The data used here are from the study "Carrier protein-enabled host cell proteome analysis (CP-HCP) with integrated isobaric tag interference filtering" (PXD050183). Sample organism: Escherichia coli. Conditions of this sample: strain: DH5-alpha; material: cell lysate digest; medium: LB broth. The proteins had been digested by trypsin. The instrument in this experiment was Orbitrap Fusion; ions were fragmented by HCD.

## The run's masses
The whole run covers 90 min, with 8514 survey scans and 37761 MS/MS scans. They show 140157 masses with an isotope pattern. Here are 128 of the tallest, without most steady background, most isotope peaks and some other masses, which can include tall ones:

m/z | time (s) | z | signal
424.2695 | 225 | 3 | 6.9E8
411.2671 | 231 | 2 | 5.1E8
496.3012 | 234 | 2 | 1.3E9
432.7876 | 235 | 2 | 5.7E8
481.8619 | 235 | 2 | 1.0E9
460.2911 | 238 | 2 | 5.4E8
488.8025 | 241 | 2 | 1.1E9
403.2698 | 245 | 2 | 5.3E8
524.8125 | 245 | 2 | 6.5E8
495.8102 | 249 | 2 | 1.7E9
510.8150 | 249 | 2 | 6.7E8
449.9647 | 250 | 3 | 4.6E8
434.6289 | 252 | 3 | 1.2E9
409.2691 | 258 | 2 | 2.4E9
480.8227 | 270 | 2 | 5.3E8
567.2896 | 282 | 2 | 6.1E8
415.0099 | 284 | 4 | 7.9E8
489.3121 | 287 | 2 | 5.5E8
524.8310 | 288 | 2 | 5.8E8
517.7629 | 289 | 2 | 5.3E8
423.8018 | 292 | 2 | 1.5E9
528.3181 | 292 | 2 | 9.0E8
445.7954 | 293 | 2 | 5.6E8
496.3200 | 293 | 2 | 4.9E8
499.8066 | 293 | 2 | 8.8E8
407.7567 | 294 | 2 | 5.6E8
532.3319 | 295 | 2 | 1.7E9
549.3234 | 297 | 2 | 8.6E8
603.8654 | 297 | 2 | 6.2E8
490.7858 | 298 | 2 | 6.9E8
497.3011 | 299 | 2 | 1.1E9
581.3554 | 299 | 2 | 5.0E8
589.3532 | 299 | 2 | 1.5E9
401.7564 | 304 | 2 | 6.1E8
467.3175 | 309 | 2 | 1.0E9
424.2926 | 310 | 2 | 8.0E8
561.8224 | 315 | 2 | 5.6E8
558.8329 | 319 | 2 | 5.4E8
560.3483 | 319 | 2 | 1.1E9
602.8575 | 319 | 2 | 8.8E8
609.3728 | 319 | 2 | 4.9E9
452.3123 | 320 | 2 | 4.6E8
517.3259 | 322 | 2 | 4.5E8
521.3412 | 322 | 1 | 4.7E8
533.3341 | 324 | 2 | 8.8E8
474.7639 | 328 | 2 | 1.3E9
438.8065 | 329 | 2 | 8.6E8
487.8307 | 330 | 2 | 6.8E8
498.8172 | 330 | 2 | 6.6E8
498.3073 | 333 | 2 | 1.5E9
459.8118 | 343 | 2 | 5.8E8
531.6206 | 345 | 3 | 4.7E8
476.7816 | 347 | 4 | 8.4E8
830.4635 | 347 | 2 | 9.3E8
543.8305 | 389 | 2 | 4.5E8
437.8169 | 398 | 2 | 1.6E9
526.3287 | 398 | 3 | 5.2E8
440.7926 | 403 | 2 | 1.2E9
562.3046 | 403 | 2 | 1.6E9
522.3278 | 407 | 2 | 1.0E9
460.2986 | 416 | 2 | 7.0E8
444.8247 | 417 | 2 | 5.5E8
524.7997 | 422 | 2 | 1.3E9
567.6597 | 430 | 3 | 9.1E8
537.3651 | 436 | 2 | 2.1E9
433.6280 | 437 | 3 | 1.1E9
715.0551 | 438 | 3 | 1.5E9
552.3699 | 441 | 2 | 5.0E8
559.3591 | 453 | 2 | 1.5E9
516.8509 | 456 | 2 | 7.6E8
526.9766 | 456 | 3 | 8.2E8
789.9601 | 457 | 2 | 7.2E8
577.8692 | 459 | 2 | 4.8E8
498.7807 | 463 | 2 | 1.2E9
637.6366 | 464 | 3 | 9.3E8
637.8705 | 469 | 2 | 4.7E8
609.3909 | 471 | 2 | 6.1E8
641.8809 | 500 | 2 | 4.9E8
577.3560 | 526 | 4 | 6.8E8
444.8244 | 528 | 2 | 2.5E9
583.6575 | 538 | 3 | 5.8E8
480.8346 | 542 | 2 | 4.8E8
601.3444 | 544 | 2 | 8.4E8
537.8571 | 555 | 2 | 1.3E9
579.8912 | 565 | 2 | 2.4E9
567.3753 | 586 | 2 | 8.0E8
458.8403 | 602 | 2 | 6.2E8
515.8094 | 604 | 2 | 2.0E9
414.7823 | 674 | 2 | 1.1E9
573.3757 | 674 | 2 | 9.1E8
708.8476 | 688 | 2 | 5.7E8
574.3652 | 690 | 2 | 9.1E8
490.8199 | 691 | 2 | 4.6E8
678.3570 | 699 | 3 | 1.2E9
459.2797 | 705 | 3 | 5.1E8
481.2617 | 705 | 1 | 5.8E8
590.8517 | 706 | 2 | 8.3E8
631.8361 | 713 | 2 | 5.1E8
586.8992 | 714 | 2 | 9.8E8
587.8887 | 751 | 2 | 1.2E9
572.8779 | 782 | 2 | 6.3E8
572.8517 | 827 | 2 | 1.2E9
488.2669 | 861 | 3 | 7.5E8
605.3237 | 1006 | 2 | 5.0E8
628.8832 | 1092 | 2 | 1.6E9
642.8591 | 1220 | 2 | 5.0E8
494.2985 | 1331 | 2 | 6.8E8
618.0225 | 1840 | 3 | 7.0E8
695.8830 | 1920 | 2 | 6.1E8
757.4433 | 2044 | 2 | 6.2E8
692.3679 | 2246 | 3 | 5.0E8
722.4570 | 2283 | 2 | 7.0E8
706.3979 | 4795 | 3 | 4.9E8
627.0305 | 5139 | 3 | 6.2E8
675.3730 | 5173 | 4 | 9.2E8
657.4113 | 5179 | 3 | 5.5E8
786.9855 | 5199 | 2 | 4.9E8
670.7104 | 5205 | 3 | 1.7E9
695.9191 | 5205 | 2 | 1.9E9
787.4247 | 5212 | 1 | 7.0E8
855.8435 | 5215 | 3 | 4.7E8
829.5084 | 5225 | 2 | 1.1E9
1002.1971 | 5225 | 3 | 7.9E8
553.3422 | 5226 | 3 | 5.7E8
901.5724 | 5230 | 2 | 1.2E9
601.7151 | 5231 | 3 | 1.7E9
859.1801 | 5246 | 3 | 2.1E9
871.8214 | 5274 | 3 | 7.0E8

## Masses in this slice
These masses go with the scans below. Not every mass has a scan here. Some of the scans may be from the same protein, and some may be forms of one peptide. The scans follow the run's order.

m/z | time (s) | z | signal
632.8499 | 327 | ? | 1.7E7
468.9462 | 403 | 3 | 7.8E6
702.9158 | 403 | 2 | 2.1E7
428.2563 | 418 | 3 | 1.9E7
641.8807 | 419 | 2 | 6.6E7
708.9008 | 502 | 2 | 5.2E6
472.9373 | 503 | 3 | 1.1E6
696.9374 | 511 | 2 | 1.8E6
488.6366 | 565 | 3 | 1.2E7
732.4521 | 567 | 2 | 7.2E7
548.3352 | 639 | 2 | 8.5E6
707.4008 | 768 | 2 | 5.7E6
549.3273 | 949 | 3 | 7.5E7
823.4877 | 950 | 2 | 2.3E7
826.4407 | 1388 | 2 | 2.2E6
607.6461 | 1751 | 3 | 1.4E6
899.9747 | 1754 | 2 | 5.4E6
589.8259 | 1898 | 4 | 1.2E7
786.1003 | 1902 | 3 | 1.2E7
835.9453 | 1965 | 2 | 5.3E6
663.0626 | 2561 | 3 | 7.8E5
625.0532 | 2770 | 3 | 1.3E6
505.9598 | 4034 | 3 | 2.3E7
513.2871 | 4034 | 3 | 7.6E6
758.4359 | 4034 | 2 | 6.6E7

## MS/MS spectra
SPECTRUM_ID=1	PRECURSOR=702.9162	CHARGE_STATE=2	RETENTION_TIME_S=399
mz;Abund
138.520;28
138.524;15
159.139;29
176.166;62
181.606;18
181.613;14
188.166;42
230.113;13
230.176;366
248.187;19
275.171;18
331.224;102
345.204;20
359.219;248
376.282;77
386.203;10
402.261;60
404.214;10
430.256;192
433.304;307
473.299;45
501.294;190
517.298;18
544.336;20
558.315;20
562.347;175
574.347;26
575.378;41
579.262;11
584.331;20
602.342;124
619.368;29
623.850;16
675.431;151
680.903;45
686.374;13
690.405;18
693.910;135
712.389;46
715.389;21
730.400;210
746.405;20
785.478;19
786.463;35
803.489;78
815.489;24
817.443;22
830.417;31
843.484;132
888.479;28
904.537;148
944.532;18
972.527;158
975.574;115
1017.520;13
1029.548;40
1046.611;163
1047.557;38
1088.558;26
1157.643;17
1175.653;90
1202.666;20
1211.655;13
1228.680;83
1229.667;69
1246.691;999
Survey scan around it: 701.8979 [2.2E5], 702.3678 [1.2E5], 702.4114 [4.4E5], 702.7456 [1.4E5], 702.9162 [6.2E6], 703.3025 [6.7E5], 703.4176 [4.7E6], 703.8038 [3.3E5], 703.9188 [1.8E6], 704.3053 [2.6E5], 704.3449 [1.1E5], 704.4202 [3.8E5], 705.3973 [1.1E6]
Call: [+229.1629]-EAATQLEGK[+229.1629] 0.99
Explained peaks: {"433.304": "y2+", "359.219": "b1+", "730.400": "b5+", "430.256": "b2+", "501.294": "b3+", "562.347": "y3+", "1046.611": "y8+", "972.527": "b7+", "675.431": "y4+", "904.537": "y6+", "693.910": "prec-H2O++", "843.484": "b6+", "602.342": "b4+", "975.574": "y7+", "331.224": "a1+", "803.489": "y5+", "376.282": "y1+", "402.261": "a2+", "712.389": "b5-H2O+", "473.299": "a3+", "1029.548": "b8+", "786.463": "y5-NH3+", "574.347": "a4+", "815.489": "a6+", "544.336": "y3-H2O+", "584.331": "b4-H2O+", "785.478": "y5-H2O+", "944.532": "a7+", "230.113": "internal TQ"}

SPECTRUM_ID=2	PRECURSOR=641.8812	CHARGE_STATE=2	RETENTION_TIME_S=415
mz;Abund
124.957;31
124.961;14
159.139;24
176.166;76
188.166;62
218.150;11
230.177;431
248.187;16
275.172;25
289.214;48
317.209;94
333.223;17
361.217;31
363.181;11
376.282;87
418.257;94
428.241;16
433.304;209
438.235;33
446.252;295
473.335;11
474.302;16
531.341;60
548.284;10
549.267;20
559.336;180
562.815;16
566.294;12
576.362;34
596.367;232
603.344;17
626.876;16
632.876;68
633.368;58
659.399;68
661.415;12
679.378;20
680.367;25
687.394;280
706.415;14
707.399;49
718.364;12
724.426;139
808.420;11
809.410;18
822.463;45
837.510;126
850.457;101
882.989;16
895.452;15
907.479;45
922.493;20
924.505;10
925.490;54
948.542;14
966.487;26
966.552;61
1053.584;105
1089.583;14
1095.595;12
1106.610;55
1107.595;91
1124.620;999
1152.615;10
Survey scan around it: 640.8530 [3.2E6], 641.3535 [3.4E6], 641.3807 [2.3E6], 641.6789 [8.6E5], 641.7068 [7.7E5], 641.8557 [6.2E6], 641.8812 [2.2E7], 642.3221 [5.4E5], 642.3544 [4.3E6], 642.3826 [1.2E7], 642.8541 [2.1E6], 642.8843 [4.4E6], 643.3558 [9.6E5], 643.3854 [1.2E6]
Call: [+229.1629]-SELQYGK[+229.1629] 0.99
Explained peaks: {"446.252": "b2+", "687.394": "b4+", "596.367": "y3+", "433.304": "y2+", "559.336": "b3+", "724.426": "y4+", "837.510": "y5+", "850.457": "b5+", "317.209": "b1+", "418.257": "a2+", "376.282": "y1+", "659.399": "a4+", "632.876": "prec-H2O++", "966.552": "y6+", "531.341": "a3+", "633.368": "prec-NH3++", "707.399": "y4-NH3+", "289.214": "a1+", "907.479": "b6+", "822.463": "a5+", "428.241": "b2-H2O+", "948.542": "y6-H2O+", "706.415": "y4-H2O+"}

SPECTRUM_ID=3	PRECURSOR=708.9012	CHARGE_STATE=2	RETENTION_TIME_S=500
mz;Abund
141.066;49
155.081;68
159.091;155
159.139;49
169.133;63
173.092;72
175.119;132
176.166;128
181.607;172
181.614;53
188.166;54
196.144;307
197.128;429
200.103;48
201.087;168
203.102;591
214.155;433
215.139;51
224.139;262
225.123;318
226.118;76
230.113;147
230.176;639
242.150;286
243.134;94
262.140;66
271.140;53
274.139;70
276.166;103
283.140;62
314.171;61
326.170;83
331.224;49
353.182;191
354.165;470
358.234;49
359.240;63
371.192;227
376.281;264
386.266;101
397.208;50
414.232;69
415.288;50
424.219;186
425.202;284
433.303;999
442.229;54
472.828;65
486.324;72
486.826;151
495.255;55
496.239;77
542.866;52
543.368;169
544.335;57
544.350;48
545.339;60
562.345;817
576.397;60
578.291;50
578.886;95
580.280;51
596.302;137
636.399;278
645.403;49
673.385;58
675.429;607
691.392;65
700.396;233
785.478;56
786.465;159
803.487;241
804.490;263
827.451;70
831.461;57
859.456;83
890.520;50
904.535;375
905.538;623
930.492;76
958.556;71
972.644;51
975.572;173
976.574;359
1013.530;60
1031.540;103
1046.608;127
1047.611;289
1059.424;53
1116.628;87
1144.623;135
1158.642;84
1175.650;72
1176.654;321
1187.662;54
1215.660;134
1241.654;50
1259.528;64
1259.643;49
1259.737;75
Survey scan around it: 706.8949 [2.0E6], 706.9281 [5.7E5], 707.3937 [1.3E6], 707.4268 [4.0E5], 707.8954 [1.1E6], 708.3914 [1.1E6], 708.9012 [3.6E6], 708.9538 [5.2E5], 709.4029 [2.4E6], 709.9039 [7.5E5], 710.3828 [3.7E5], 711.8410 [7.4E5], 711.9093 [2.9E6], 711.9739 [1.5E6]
Against scan 1, this peptide measures about 11.97 Da heavier. The peaks in common include that scan's y1+, y2+, y3+, y4+, y5+, y6+, y7+ and y8+. Moved by the same mass: that scan's b1+ to 371.192 (b3+ here), b2+ to 442.229 (b4+ here).
Call: QLEAATQLEGK[+229.1629] 0.99
Explained peaks: {"433.303": "y2+", "562.345": "y3+", "675.429": "y4+", "354.165": "b3-NH3+", "214.155": "a2+", "904.535": "y6+", "225.123": "b2-NH3+", "242.150": "b2+", "425.202": "b4-NH3+", "376.281": "y1+", "224.139": "b2-H2O+", "803.487": "y5+", "700.396": "prec-NH3++", "371.192": "b3+", "353.182": "b3-H2O+", "424.219": "b4-H2O+", "975.572": "y7+", "201.087": "internal EA", "786.465": "y5-NH3+", "230.113": "internal TQ", "596.302": "b6-H2O+", "1046.608": "y8+", "243.134": "internal LE", "1158.642": "y9-NH3+", "496.239": "b5-NH3+", "1175.650": "y9+", "173.092": "internal AT", "958.556": "y7-NH3+", "155.081": "internal AT-H2O", "314.171": "internal LEA", "544.335": "y3-H2O+", "785.478": "y5-H2O+", "495.255": "b5-H2O+", "442.229": "b4+", "215.139": "internal LE-CO", "415.288": "y2-H2O+"}

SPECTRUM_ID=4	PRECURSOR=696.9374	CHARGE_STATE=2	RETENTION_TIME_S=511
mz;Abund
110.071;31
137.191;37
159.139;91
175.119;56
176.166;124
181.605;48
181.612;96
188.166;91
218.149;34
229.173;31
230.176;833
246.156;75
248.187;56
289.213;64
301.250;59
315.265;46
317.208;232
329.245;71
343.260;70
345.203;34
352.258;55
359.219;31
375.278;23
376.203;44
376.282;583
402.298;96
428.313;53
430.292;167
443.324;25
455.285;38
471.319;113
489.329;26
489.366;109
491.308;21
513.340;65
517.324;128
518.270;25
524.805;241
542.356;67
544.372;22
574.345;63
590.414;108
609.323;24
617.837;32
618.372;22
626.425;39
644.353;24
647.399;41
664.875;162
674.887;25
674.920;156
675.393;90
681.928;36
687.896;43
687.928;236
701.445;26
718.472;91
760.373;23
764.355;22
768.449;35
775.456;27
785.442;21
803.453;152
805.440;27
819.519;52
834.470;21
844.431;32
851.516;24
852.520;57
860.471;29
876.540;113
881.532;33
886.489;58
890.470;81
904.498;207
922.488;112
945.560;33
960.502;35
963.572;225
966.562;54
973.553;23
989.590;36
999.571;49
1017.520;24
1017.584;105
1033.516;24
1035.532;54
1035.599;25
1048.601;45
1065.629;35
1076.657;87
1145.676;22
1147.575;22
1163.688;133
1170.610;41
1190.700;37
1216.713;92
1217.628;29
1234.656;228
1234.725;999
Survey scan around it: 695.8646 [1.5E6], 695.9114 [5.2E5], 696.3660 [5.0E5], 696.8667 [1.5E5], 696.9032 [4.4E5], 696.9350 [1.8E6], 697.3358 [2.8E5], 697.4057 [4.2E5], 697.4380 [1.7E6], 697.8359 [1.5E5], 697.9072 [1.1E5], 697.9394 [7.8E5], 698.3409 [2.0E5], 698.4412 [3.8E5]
Call: [+229.1629]-SLSGTQTIK[+229.1629] 0.90
Explained peaks: {"376.282": "y1+", "687.928": "prec-H2O++", "317.208": "b1+", "963.572": "y7+", "904.498": "b7+", "430.292": "b2+", "803.453": "b6+", "517.324": "b3+", "876.540": "y6+", "489.366": "y2+", "590.414": "y3+", "1017.584": "b8+", "402.298": "a2+", "718.472": "y4+", "675.393": "b5+", "1076.657": "y8+", "289.213": "a1+", "574.345": "b4+", "886.489": "b7-H2O+", "819.519": "y5+", "999.571": "b8-H2O+", "647.399": "a5+", "989.590": "a8+", "945.560": "y7-H2O+", "775.456": "a6+", "701.445": "y4-NH3+", "489.329": "a3+", "785.442": "b6-H2O+"}

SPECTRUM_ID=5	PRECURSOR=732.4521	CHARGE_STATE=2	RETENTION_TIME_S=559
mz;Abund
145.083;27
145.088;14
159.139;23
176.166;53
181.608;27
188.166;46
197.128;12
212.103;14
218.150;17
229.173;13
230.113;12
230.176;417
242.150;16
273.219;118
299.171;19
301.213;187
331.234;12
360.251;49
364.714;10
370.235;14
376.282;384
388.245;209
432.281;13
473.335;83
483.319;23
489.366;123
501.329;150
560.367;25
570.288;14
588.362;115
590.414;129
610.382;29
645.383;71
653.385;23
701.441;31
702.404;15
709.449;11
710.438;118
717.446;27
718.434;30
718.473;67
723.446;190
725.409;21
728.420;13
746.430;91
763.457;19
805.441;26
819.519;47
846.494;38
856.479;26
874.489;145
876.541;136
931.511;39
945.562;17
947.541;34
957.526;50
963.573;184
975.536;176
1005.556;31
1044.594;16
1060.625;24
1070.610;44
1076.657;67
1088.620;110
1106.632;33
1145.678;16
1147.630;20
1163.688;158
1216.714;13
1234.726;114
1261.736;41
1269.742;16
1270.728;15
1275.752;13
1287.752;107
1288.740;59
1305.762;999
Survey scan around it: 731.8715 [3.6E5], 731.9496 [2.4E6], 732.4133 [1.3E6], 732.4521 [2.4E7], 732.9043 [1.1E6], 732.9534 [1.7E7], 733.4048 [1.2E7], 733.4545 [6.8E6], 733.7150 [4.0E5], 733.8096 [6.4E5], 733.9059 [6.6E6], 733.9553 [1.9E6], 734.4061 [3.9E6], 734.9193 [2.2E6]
Relative to scan 4, the neutral mass is about 71.03 Da heavier. Recurring here: that scan's y1+, y2+, y3+, y4+, y5+, y6+, y7+ and y8+. Shifted by that mass: that scan's b1+ to 388.245 (b2+ here), b2+ to 501.329 (b3+ here), b3+ to 588.362 (b4+ here), b4+ to 645.383 (b5+ here), b5+ to 746.430 (b6+ here).
Call: [+229.1629]-ASLSGTQTIK[+229.1629] 0.99
Explained peaks: {"376.282": "y1+", "388.245": "b2+", "723.446": "prec-H2O++", "301.213": "b1+", "963.573": "y7+", "975.536": "b8+", "1163.688": "y9+", "501.329": "b3+", "874.489": "b7+", "876.541": "y6+", "590.414": "y3+", "489.366": "y2+", "273.219": "a1+", "588.362": "b4+", "1088.620": "b9+", "746.430": "b6+", "473.335": "a3+", "645.383": "b5+", "718.473": "y4+", "1076.657": "y8+", "957.526": "b8-H2O+", "360.251": "a2+", "819.519": "y5+", "1070.610": "b9-H2O+", "846.494": "a7+", "947.541": "a8+", "701.441": "y4-NH3+", "718.434": "a6+", "856.479": "b7-H2O+", "560.367": "a4+", "1060.625": "a9+", "483.319": "b3-H2O+", "945.562": "y7-H2O+", "1145.678": "y9-H2O+", "212.103": "internal TQ-H2O", "370.235": "b2-H2O+", "728.420": "b6-H2O+", "230.113": "internal TQ"}

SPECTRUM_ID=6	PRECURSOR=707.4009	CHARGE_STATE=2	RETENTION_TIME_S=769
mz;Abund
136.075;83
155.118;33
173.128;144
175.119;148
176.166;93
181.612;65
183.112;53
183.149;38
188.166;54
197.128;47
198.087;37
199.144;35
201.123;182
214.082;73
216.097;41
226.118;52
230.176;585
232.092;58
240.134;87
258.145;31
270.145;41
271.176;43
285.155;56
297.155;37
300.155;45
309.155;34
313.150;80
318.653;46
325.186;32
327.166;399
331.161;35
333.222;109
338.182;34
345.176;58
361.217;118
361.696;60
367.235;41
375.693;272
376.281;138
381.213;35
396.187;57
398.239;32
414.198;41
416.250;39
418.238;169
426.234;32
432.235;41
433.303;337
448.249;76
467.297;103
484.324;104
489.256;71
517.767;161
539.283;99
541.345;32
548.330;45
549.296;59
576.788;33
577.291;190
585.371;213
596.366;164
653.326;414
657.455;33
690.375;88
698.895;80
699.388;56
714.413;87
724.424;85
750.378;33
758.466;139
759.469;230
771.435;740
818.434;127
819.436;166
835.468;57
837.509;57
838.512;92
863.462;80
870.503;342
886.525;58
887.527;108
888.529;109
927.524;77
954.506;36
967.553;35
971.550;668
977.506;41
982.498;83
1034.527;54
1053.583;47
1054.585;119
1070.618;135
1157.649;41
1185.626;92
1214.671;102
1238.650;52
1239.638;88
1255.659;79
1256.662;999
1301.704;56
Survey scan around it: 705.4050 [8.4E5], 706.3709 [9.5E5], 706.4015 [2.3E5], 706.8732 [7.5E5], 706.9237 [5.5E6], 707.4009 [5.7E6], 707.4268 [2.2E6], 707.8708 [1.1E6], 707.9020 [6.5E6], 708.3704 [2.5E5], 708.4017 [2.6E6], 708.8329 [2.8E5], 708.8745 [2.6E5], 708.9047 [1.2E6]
Against scan 2, this peptide measures about 131.04 Da heavier. Shared peaks include that scan's y1+, y2+, y3+, y4+ and y5+. Shifted by that mass: scan 2's b1+ to 448.249 (b2+ here), b2+ to 577.291 (b3+ here), b3+ to 690.375 (b4+ here), b4+ to 818.434 (b5+ here).
Call: [+229.1629]-MSELQYGK[+229.1629] 0.90
Explained peaks: {"433.303": "y2+", "577.291": "b3+", "596.366": "y3+", "376.281": "y1+", "818.434": "b5+", "361.217": "b1+", "333.222": "a1+", "690.375": "b4+", "724.424": "y4+", "136.075": "Imm-Y", "698.895": "prec-NH3++", "448.249": "b2+", "549.296": "a3+", "837.509": "y5+", "1053.583": "y7+"}

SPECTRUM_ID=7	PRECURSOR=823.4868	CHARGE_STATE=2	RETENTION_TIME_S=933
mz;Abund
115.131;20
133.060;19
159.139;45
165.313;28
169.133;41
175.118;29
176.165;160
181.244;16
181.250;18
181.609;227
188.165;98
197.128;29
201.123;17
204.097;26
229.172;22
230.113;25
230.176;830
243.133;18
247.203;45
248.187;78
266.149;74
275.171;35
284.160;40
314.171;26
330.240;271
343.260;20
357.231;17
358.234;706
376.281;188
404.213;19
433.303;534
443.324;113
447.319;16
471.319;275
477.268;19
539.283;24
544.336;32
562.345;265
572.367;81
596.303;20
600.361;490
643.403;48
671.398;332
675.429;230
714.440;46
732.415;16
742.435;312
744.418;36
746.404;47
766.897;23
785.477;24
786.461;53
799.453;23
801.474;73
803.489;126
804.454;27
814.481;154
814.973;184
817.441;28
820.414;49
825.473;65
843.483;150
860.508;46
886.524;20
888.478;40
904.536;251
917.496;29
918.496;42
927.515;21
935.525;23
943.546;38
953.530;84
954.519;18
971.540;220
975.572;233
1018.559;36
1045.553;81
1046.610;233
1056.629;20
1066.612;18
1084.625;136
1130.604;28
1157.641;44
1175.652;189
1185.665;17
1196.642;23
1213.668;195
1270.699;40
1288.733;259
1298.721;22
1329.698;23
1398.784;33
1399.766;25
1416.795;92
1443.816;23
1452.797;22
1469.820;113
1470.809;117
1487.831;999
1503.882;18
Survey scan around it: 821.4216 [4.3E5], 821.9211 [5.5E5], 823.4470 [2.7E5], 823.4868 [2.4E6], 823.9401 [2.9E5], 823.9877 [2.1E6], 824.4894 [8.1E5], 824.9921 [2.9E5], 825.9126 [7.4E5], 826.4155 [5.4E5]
Compared with scan 3, the neutral mass is about 229.17 Da heavier. The peaks in common include scan 3's y2+, y3+, y4+, y5+, y6+, y7+, y8+ and y9+. Moved by the same mass: that scan's b2+ to 471.319, b3+ to 600.361, b4+ to 671.398.
Call: [+229.1629]-QLEAATQLEGK[+229.1629] 0.99
Explained peaks: {"358.234": "b1+", "433.303": "y2+", "600.361": "b3+", "671.398": "b4+", "742.435": "b5+", "471.319": "b2+", "330.240": "a1+", "562.345": "y3+", "1288.733": "y10+", "904.536": "y6+", "1046.610": "y8+", "975.572": "y7+", "675.429": "y4+", "971.540": "b7+", "1213.668": "b9+", "1175.652": "y9+", "376.281": "y1+", "814.973": "prec-NH3++", "814.481": "prec-H2O++", "843.483": "b6+", "1084.625": "b8+", "803.489": "y5+", "443.324": "a2+", "953.530": "b7-H2O+", "572.367": "a3+", "825.473": "b6-H2O+", "786.461": "y5-NH3+", "643.403": "a4+", "714.440": "a5+", "1157.641": "y9-H2O+", "1270.699": "b10+", "943.546": "a7+", "544.336": "y3-H2O+", "314.171": "internal LEA", "785.477": "y5-H2O+", "1196.642": "b9-NH3+", "1056.629": "a8+", "886.524": "y6-H2O+", "954.519": "b7-NH3+", "1066.612": "b8-H2O+"}

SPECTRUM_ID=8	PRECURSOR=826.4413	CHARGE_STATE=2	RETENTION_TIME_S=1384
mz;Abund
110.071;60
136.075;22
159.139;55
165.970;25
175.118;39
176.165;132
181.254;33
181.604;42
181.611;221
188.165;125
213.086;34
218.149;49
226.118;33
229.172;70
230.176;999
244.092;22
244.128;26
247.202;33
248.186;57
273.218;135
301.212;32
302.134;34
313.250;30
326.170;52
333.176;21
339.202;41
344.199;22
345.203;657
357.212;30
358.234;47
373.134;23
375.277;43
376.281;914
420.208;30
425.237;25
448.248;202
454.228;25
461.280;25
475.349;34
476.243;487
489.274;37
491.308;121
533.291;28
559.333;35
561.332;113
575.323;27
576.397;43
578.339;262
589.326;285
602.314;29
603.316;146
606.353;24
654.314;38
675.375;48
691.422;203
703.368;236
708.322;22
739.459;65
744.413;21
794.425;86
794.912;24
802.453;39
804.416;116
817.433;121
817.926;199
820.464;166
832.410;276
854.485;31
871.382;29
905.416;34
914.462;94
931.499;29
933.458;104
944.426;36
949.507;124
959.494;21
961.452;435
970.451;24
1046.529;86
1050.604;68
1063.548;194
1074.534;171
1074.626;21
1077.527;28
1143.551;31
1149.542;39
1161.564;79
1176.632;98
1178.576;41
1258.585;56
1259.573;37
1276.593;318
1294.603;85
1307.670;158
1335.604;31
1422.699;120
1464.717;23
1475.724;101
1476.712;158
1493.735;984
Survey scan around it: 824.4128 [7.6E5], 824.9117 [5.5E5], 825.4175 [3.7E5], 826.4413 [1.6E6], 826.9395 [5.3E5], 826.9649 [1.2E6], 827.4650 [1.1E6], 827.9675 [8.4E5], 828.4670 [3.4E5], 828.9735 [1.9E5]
Call: [+229.1629]-DMLNEELSDK[+229.1629] 0.99
Explained peaks: {"376.281": "y1+", "345.203": "b1+", "476.243": "b2+", "961.452": "b6+", "1276.593": "b9+", "589.326": "b3+", "832.410": "b5+", "578.339": "y3+", "703.368": "b4+", "691.422": "y4+", "448.248": "a2+", "817.926": "prec-NH3++", "1063.548": "y7+", "1074.534": "b7+", "820.464": "y5+", "1307.670": "y9+", "949.507": "y6+", "817.433": "prec-H2O++", "491.308": "y2+", "804.416": "a5+", "561.332": "a3+", "933.458": "a6+", "1176.632": "y8+", "1046.529": "y7-NH3+", "1161.564": "b8+", "1258.585": "b9-H2O+", "675.375": "a4+", "802.453": "y5-H2O+", "1259.573": "b9-NH3+", "944.426": "b6-NH3+", "1143.551": "b8-H2O+", "931.499": "y6-H2O+", "373.134": "internal NEE", "244.092": "internal NE"}

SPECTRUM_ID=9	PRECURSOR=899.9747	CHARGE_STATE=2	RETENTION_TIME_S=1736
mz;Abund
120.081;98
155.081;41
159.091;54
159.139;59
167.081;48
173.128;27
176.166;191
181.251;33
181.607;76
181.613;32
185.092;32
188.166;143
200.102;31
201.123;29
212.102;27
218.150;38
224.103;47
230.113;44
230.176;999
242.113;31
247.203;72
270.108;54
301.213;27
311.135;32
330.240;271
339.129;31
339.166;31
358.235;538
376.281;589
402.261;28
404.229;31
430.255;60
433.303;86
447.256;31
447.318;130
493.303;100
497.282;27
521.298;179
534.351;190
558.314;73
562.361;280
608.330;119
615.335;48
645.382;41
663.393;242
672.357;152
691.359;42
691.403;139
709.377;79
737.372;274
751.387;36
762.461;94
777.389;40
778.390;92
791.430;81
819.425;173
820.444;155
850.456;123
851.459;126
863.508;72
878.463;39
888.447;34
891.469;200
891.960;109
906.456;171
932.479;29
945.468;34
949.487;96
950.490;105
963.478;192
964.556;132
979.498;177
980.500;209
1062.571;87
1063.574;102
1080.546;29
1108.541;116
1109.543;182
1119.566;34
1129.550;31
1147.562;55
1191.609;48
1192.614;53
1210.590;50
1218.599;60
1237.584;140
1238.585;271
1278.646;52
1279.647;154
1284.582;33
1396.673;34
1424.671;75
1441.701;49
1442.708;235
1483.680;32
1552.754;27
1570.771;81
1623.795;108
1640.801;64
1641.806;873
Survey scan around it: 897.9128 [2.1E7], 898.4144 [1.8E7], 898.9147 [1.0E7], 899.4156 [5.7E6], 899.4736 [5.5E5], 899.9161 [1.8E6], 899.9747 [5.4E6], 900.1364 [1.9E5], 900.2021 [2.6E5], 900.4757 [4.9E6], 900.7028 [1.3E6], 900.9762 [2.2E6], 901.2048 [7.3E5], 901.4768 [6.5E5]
Call: [+229.1629]-QYSELEEEWK[+229.1629] 0.99
Explained peaks: {"376.281": "y1+", "358.235": "b1+", "562.361": "y2+", "737.372": "b4+", "330.240": "a1+", "980.500": "b6+ isotope", "891.469": "prec-NH3++", "521.298": "b2+", "979.498": "b6+", "820.444": "y4+", "1237.584": "b8+", "691.403": "y3+", "851.459": "b5+ isotope", "850.456": "b5+", "608.330": "b3+", "1108.541": "b7+", "950.490": "y5+ isotope", "1063.574": "y6+ isotope", "493.303": "a2+", "949.487": "y5+", "1062.571": "y6+", "709.377": "a4+", "1424.671": "y9-NH3+", "159.091": "Imm-W", "1192.614": "y7+ isotope", "1278.646": "y8+", "1441.701": "y9+", "1191.609": "y7+", "1080.546": "a7+"}

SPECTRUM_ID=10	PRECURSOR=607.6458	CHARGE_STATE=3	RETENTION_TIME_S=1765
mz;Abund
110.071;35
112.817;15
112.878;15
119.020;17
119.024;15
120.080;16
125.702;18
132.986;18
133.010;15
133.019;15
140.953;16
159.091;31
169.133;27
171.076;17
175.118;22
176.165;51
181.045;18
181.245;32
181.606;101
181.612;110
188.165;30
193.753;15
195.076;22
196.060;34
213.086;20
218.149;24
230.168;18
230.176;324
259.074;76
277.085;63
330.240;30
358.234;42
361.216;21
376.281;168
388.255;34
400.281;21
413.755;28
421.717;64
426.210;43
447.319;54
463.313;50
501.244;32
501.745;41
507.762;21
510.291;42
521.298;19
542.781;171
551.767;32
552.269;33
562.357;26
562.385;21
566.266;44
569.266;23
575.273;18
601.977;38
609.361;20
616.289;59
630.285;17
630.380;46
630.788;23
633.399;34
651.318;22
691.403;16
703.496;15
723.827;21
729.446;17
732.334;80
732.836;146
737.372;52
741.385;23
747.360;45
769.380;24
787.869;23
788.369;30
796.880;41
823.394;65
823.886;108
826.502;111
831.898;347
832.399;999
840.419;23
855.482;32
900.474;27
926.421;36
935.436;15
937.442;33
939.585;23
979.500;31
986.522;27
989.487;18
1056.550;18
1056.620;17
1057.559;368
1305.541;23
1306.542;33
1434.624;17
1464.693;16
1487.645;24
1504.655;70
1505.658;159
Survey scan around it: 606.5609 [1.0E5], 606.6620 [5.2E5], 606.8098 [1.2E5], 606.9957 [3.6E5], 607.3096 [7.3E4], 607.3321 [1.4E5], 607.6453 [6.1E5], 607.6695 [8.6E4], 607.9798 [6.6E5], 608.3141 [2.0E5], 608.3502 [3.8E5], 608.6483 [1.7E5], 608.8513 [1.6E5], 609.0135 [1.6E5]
Call: [+229.1629]-QYSELEEEWK[+229.1629] with a sodium ion in place of a proton (+21.982 Da); the site is not settled 0.40; alternatively other 0.60
Explained peaks: {"542.781": "y6++", "376.281": "y1+", "421.717": "y4++", "737.372": "b4+", "358.234": "b1+", "601.977": "prec-NH3+++", "159.091": "Imm-W", "979.500": "b6+", "330.240": "a1+", "562.357": "y2+", "723.827": "y9-NH3++", "521.298": "b2+", "691.403": "y3+"}

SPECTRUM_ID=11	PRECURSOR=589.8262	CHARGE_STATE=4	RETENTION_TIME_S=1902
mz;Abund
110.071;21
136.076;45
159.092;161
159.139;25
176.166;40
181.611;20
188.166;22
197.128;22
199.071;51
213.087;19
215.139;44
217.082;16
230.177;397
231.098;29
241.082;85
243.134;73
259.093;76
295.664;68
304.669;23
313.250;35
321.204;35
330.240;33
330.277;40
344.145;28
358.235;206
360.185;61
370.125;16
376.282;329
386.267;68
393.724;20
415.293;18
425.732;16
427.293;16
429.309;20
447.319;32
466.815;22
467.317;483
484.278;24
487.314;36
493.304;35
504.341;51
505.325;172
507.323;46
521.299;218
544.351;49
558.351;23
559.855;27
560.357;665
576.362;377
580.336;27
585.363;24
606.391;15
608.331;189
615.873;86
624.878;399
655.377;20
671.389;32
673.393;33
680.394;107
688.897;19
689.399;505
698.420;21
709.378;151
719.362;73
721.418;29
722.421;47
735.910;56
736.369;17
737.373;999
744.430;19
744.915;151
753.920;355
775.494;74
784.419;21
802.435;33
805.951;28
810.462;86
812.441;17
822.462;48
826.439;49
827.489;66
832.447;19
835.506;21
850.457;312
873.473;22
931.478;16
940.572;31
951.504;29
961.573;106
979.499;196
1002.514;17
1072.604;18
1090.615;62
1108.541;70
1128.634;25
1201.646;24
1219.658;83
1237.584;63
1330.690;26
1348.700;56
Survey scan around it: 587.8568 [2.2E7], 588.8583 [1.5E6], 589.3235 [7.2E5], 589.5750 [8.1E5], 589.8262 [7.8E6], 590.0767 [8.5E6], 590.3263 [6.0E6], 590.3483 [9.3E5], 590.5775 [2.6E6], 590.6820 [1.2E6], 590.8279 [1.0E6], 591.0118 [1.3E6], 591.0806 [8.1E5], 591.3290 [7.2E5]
Relative to scan 9, this peptide measures about 557.34 Da heavier. Shared peaks include scan 9's b2+, b3+, b4+, b5+, b6+, b7+, b8+ and y1+.
Call: [+229.1629]-QYSELEEEWK[+229.1629]AEK[+229.1629] 0.99
Explained peaks: {"737.373": "b4+", "560.357": "y5++", "689.399": "y7++", "467.317": "y4++", "624.878": "y6++", "576.362": "y3+", "753.920": "y8++", "376.282": "y1+", "850.457": "b5+", "521.299": "b2+", "358.235": "b1+", "979.499": "b6+", "608.331": "b3+", "505.325": "y2+", "159.092": "Imm-W", "744.915": "y8-H2O++", "709.378": "a4+", "680.394": "y7-H2O++", "810.462": "y9++", "615.873": "y6-H2O++", "719.362": "b4-H2O+", "1108.541": "b7+", "1237.584": "b8+", "544.351": "internal WK[+229.1629]", "822.462": "a5+", "136.076": "Imm-Y", "487.314": "y2-H2O+", "493.304": "a2+", "330.240": "a1+", "673.393": "internal EWK[+229.1629]", "802.435": "internal EEWK[+229.1629]", "951.504": "a6+", "580.336": "a3+", "558.351": "y3-H2O+", "429.309": "internal K[+229.1629]A", "832.447": "b5-H2O+", "744.430": "internal EWK[+229.1629]A"}

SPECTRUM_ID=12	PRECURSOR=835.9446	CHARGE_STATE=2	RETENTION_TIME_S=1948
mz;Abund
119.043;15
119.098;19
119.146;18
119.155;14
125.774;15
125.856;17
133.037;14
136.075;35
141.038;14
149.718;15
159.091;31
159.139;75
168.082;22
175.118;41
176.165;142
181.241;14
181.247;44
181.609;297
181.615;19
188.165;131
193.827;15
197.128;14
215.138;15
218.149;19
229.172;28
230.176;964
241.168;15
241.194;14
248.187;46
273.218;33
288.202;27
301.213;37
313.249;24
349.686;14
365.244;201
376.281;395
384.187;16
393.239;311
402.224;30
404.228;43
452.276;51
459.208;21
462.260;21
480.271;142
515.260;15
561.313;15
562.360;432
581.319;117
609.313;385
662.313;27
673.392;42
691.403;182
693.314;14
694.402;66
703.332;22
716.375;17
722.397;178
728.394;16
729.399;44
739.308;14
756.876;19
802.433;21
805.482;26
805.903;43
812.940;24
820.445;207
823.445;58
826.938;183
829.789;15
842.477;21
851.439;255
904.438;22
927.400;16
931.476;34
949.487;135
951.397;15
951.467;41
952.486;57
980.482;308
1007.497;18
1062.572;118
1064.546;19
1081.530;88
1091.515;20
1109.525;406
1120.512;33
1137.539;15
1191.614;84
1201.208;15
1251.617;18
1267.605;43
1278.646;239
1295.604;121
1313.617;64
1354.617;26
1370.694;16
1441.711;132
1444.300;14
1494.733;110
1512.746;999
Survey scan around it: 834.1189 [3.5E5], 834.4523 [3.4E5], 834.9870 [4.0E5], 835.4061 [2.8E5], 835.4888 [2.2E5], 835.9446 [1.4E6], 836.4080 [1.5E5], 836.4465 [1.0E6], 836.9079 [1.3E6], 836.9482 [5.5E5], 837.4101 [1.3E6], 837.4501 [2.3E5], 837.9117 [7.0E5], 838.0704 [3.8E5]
Compared with scan 9, the neutral mass is about 128.06 Da lighter. Shared peaks include that scan's y1+, y2+, y3+, y4+, y5+, y6+, y7+ and y8+. Moved by the same mass: scan 9's b2+ to 393.239 (b1+ here), b3+ to 480.271 (b2+ here), b4+ to 609.313 (b3+ here), b5+ to 722.397 (b4+ here), b6+ to 851.439 (b5+ here).
Call: [+229.1629]-YSELEEEWK[+229.1629] 0.99
Explained peaks: {"562.360": "y2+", "1109.525": "b7+", "376.281": "y1+", "609.313": "b3+", "393.239": "b1+", "980.482": "b6+", "851.439": "b5+", "1278.646": "y8+", "820.445": "y4+", "365.244": "a1+", "826.938": "prec-H2O++", "691.403": "y3+", "722.397": "b4+", "480.271": "b2+", "949.487": "y5+", "1295.604": "b8+", "1062.572": "y6+", "581.319": "a3+", "1081.530": "a7+", "1191.614": "y7+", "694.402": "a4+", "823.445": "a5+", "952.486": "a6+", "452.276": "a2+", "1267.605": "a8+", "673.392": "y3-H2O+", "136.075": "Imm-Y", "931.476": "y5-H2O+", "159.091": "Imm-W", "462.260": "b2-H2O+", "459.208": "internal SELE", "802.433": "y4-H2O+", "1091.515": "b7-H2O+"}

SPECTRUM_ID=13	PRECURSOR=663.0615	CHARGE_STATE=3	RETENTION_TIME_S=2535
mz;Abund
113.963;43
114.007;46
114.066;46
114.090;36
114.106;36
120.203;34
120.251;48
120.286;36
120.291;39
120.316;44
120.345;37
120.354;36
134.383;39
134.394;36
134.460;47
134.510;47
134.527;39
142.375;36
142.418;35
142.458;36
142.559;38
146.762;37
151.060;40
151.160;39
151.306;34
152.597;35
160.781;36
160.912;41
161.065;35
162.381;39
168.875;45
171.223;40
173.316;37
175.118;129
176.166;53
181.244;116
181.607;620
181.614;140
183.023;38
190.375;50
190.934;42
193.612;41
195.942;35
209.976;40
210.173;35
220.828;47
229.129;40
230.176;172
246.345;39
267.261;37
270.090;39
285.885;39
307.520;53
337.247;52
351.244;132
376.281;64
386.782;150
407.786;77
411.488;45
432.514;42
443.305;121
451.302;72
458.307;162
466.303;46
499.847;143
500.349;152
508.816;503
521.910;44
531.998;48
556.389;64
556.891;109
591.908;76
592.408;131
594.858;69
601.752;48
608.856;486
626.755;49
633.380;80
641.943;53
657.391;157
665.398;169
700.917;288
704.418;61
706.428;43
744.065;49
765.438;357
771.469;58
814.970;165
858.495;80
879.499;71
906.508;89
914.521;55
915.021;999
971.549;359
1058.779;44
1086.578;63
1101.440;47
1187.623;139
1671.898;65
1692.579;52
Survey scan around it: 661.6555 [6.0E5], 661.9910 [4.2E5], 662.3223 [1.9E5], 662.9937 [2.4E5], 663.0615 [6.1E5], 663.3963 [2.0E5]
Call: [+229.1629]-NK[+229.1629]VTDAEIAEVLAR 0.99
Explained peaks: {"508.816": "b5++", "608.856": "b7++", "971.549": "y9+", "765.438": "b10++", "700.917": "b9++", "665.398": "b8++", "814.970": "b11++", "458.307": "y4+", "657.391": "prec-NH3+++", "1187.623": "y11+", "351.244": "b2++", "175.118": "y1+", "451.302": "b4++", "1086.578": "y10+", "771.469": "y7+", "229.129": "y2-NH3+"}

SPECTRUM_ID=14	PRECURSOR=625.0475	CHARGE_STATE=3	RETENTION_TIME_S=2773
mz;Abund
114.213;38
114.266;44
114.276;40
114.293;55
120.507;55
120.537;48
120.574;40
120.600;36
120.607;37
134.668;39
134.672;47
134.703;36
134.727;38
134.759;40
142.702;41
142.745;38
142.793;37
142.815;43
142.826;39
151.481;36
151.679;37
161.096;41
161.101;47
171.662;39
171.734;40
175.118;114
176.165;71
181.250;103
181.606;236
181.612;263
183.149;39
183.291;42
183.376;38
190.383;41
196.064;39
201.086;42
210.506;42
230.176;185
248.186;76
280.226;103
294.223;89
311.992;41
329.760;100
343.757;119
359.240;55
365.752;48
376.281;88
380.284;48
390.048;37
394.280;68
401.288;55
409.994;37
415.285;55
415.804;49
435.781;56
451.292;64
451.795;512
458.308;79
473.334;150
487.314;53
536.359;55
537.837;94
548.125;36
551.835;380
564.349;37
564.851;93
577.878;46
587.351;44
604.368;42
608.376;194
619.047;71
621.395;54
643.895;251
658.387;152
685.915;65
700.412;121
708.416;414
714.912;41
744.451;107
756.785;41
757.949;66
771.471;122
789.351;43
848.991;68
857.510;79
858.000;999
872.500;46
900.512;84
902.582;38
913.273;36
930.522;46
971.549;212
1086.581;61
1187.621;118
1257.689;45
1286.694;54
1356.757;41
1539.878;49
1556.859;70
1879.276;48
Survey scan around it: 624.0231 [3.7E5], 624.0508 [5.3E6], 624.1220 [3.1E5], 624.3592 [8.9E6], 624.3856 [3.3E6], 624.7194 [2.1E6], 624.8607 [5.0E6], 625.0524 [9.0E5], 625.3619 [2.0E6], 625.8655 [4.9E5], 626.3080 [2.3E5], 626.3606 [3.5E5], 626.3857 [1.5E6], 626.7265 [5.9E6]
Relative to scan 13, this peptide measures about 114.04 Da lighter. The peaks in common include that scan's y1+, y4+, y7+, y9+, y10+ and y11+. Moved by the same mass, divided by the ion's charge: scan 13's b2++ to 294.223 (b1++ here), b4++ to 394.280 (b3++ here), b5++ to 451.795 (b4++ here), b7++ to 551.835 (b6++ here), b8++ to 608.376 (b7++ here).
Call: [+229.1629]-K[+229.1629]VTDAEIAEVLAR 0.99
Explained peaks: {"451.795": "b4++", "708.416": "b9++", "551.835": "b6++", "643.895": "b8++", "971.549": "y9+", "608.376": "b7++", "658.387": "y6+", "771.471": "y7+", "343.757": "b2++", "1187.621": "y11+", "175.118": "y1+", "294.223": "b1++", "900.512": "y8+", "458.308": "y4+", "619.047": "prec-H2O+++", "394.280": "b3++", "757.949": "b10++", "1086.581": "y10+", "359.240": "y3+", "1286.694": "y12+", "487.314": "b5++", "587.351": "y5+", "902.582": "b4+"}

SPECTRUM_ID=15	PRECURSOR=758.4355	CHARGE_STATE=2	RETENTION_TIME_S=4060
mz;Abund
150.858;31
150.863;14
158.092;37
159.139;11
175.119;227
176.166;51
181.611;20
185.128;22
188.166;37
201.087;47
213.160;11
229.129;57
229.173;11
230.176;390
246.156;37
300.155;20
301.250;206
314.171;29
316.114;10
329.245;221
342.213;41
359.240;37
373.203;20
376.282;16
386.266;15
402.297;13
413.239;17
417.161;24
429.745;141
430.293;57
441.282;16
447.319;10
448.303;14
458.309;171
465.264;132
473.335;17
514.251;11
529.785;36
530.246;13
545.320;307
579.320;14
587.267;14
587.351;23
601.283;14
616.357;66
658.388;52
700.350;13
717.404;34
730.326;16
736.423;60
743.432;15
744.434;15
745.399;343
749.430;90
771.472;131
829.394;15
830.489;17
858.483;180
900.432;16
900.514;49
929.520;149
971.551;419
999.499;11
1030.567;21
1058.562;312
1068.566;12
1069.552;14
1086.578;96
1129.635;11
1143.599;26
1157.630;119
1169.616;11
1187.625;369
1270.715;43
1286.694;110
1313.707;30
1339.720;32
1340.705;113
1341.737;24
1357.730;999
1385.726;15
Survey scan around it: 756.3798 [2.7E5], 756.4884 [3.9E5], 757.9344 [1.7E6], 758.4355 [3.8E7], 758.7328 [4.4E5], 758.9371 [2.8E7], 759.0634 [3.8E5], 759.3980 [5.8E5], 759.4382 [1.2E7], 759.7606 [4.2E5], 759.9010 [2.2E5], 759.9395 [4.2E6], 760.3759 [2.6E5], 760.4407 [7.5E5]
Against scan 14, this peptide measures about 357.26 Da lighter. The peaks in common include that scan's y4+, y5+, y6+, y7+, y8+, y9+, y10+ and y11+. Shifted by that mass: scan 14's b4+ to 545.320 (b3+ here).
Call: [+229.1629]-VTDAEIAEVLAR 0.99
Explained peaks: {"971.551": "y9+", "1187.625": "y11+", "745.399": "b5+", "1058.562": "b8+", "545.320": "b3+", "175.119": "y1+", "329.245": "b1+", "858.483": "b6+", "458.309": "y4+", "929.520": "b7+", "771.472": "y7+", "1157.630": "b9+", "1086.578": "y10+", "749.430": "prec-H2O++", "616.357": "b4+", "430.293": "b2+", "229.129": "y2-NH3+", "658.388": "y6+", "900.514": "y8+", "201.087": "internal AE", "1270.715": "b10+", "342.213": "y3-NH3+", "359.240": "y3+", "246.156": "y2+", "158.092": "y1-NH3+", "314.171": "internal AEI", "1341.737": "b11+", "417.161": "internal TDAE", "587.351": "y5+", "185.128": "internal IA", "1030.567": "a8+", "300.155": "internal AEV", "413.239": "internal IAEV", "441.282": "y4-NH3+", "1069.552": "y10-NH3+", "402.297": "a2+", "1068.566": "y10-H2O+", "1169.616": "y11-H2O+", "213.160": "internal VL", "1129.635": "a9+", "316.114": "internal DAE"}

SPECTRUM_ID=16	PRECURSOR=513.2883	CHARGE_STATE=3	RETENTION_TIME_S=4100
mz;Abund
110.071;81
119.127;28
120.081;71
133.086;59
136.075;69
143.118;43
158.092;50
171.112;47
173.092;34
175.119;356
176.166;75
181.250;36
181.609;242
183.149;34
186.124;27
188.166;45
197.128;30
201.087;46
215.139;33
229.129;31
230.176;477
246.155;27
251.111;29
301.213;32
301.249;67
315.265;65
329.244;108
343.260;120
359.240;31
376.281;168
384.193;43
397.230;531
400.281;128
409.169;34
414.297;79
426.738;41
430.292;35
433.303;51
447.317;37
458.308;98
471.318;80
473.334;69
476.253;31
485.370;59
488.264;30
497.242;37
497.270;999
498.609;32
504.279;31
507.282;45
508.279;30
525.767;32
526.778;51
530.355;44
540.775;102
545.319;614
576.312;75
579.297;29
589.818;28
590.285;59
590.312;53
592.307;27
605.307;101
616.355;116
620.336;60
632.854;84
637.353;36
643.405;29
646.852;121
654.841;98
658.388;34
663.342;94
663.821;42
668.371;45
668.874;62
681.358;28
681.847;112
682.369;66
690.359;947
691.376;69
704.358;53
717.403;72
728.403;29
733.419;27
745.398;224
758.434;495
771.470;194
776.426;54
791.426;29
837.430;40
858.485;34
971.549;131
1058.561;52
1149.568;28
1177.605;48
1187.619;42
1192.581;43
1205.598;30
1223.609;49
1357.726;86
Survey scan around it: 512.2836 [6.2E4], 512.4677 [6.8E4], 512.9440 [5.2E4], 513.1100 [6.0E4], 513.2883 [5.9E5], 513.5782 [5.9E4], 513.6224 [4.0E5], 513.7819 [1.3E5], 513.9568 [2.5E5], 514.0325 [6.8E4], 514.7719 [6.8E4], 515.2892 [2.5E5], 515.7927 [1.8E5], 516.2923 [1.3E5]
Relative to scan 15, the neutral mass is about 21.99 Da heavier. Recurring here: that scan's b4+, y1+, y2+, y3+, y4+, y6+ and y7+.
Call: [+229.1629]-VTDAEIAEVLAR and a sodium ion in place of a proton (+21.982 Da), position not fixed by the fragments 0.90
Explained peaks: {"497.270": "y9++", "175.119": "y1+", "771.470": "y7+", "616.355": "b4+", "605.307": "y11++", "458.308": "y4+", "158.092": "y1-NH3+", "507.282": "prec-H2O+++", "1192.581": "y11-NH3+", "658.388": "y6+", "229.129": "y2-NH3+", "359.240": "y3+", "488.264": "y9-H2O++", "246.155": "y2+"}

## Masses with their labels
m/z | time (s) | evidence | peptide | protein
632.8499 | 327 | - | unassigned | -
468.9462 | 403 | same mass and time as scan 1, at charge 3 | [+229.1629]-EAATQLEGK[+229.1629] | clpB
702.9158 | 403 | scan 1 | [+229.1629]-EAATQLEGK[+229.1629] | clpB
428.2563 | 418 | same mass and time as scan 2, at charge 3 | [+229.1629]-SELQYGK[+229.1629] | clpB
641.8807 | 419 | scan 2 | [+229.1629]-SELQYGK[+229.1629] | clpB
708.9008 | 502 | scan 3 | QLEAATQLEGK[+229.1629] | clpB
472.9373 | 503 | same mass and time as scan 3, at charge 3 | QLEAATQLEGK[+229.1629] | clpB
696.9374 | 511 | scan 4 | [+229.1629]-SLSGTQTIK[+229.1629] | clpB
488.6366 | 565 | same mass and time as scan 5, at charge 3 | [+229.1629]-ASLSGTQTIK[+229.1629] | clpB
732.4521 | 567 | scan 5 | [+229.1629]-ASLSGTQTIK[+229.1629] | clpB
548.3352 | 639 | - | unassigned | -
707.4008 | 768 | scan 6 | [+229.1629]-MSELQYGK[+229.1629] | clpB
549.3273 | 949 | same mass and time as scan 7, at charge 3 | [+229.1629]-QLEAATQLEGK[+229.1629] | clpB
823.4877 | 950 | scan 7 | [+229.1629]-QLEAATQLEGK[+229.1629] | clpB
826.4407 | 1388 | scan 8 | [+229.1629]-DMLNEELSDK[+229.1629] | clpB
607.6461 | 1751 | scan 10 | [+229.1629]-QYSELEEEWK[+229.1629] with a sodium ion in place of a proton (+21.982 Da); the site is not settled (only a guess) | clpB, if the peptide is right
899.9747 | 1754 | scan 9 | [+229.1629]-QYSELEEEWK[+229.1629] | clpB
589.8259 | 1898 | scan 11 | [+229.1629]-QYSELEEEWK[+229.1629]AEK[+229.1629] | clpB
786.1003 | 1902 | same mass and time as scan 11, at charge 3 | [+229.1629]-QYSELEEEWK[+229.1629]AEK[+229.1629] | clpB
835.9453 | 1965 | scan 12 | [+229.1629]-YSELEEEWK[+229.1629] | clpB
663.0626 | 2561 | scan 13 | [+229.1629]-NK[+229.1629]VTDAEIAEVLAR | clpB
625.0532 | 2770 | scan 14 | [+229.1629]-K[+229.1629]VTDAEIAEVLAR | clpB
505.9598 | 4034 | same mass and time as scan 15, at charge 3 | [+229.1629]-VTDAEIAEVLAR | clpB
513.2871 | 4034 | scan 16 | [+229.1629]-VTDAEIAEVLAR + a sodium ion in place of a proton (+21.982 Da) (site open) | clpB
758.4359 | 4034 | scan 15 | [+229.1629]-VTDAEIAEVLAR | clpB

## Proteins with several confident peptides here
- Scans 1, 2, 3, 4, 5, 6, 7, 8, 9, 11, 12, 13, 14, 15 and 16: 13 peptides of Chaperone protein ClpB (clpB, P63285). These scans cover residues 442-451, 454-476, 498-505, 512-522 and 529-542 of its 857 residues. Scan 10 may belong here too.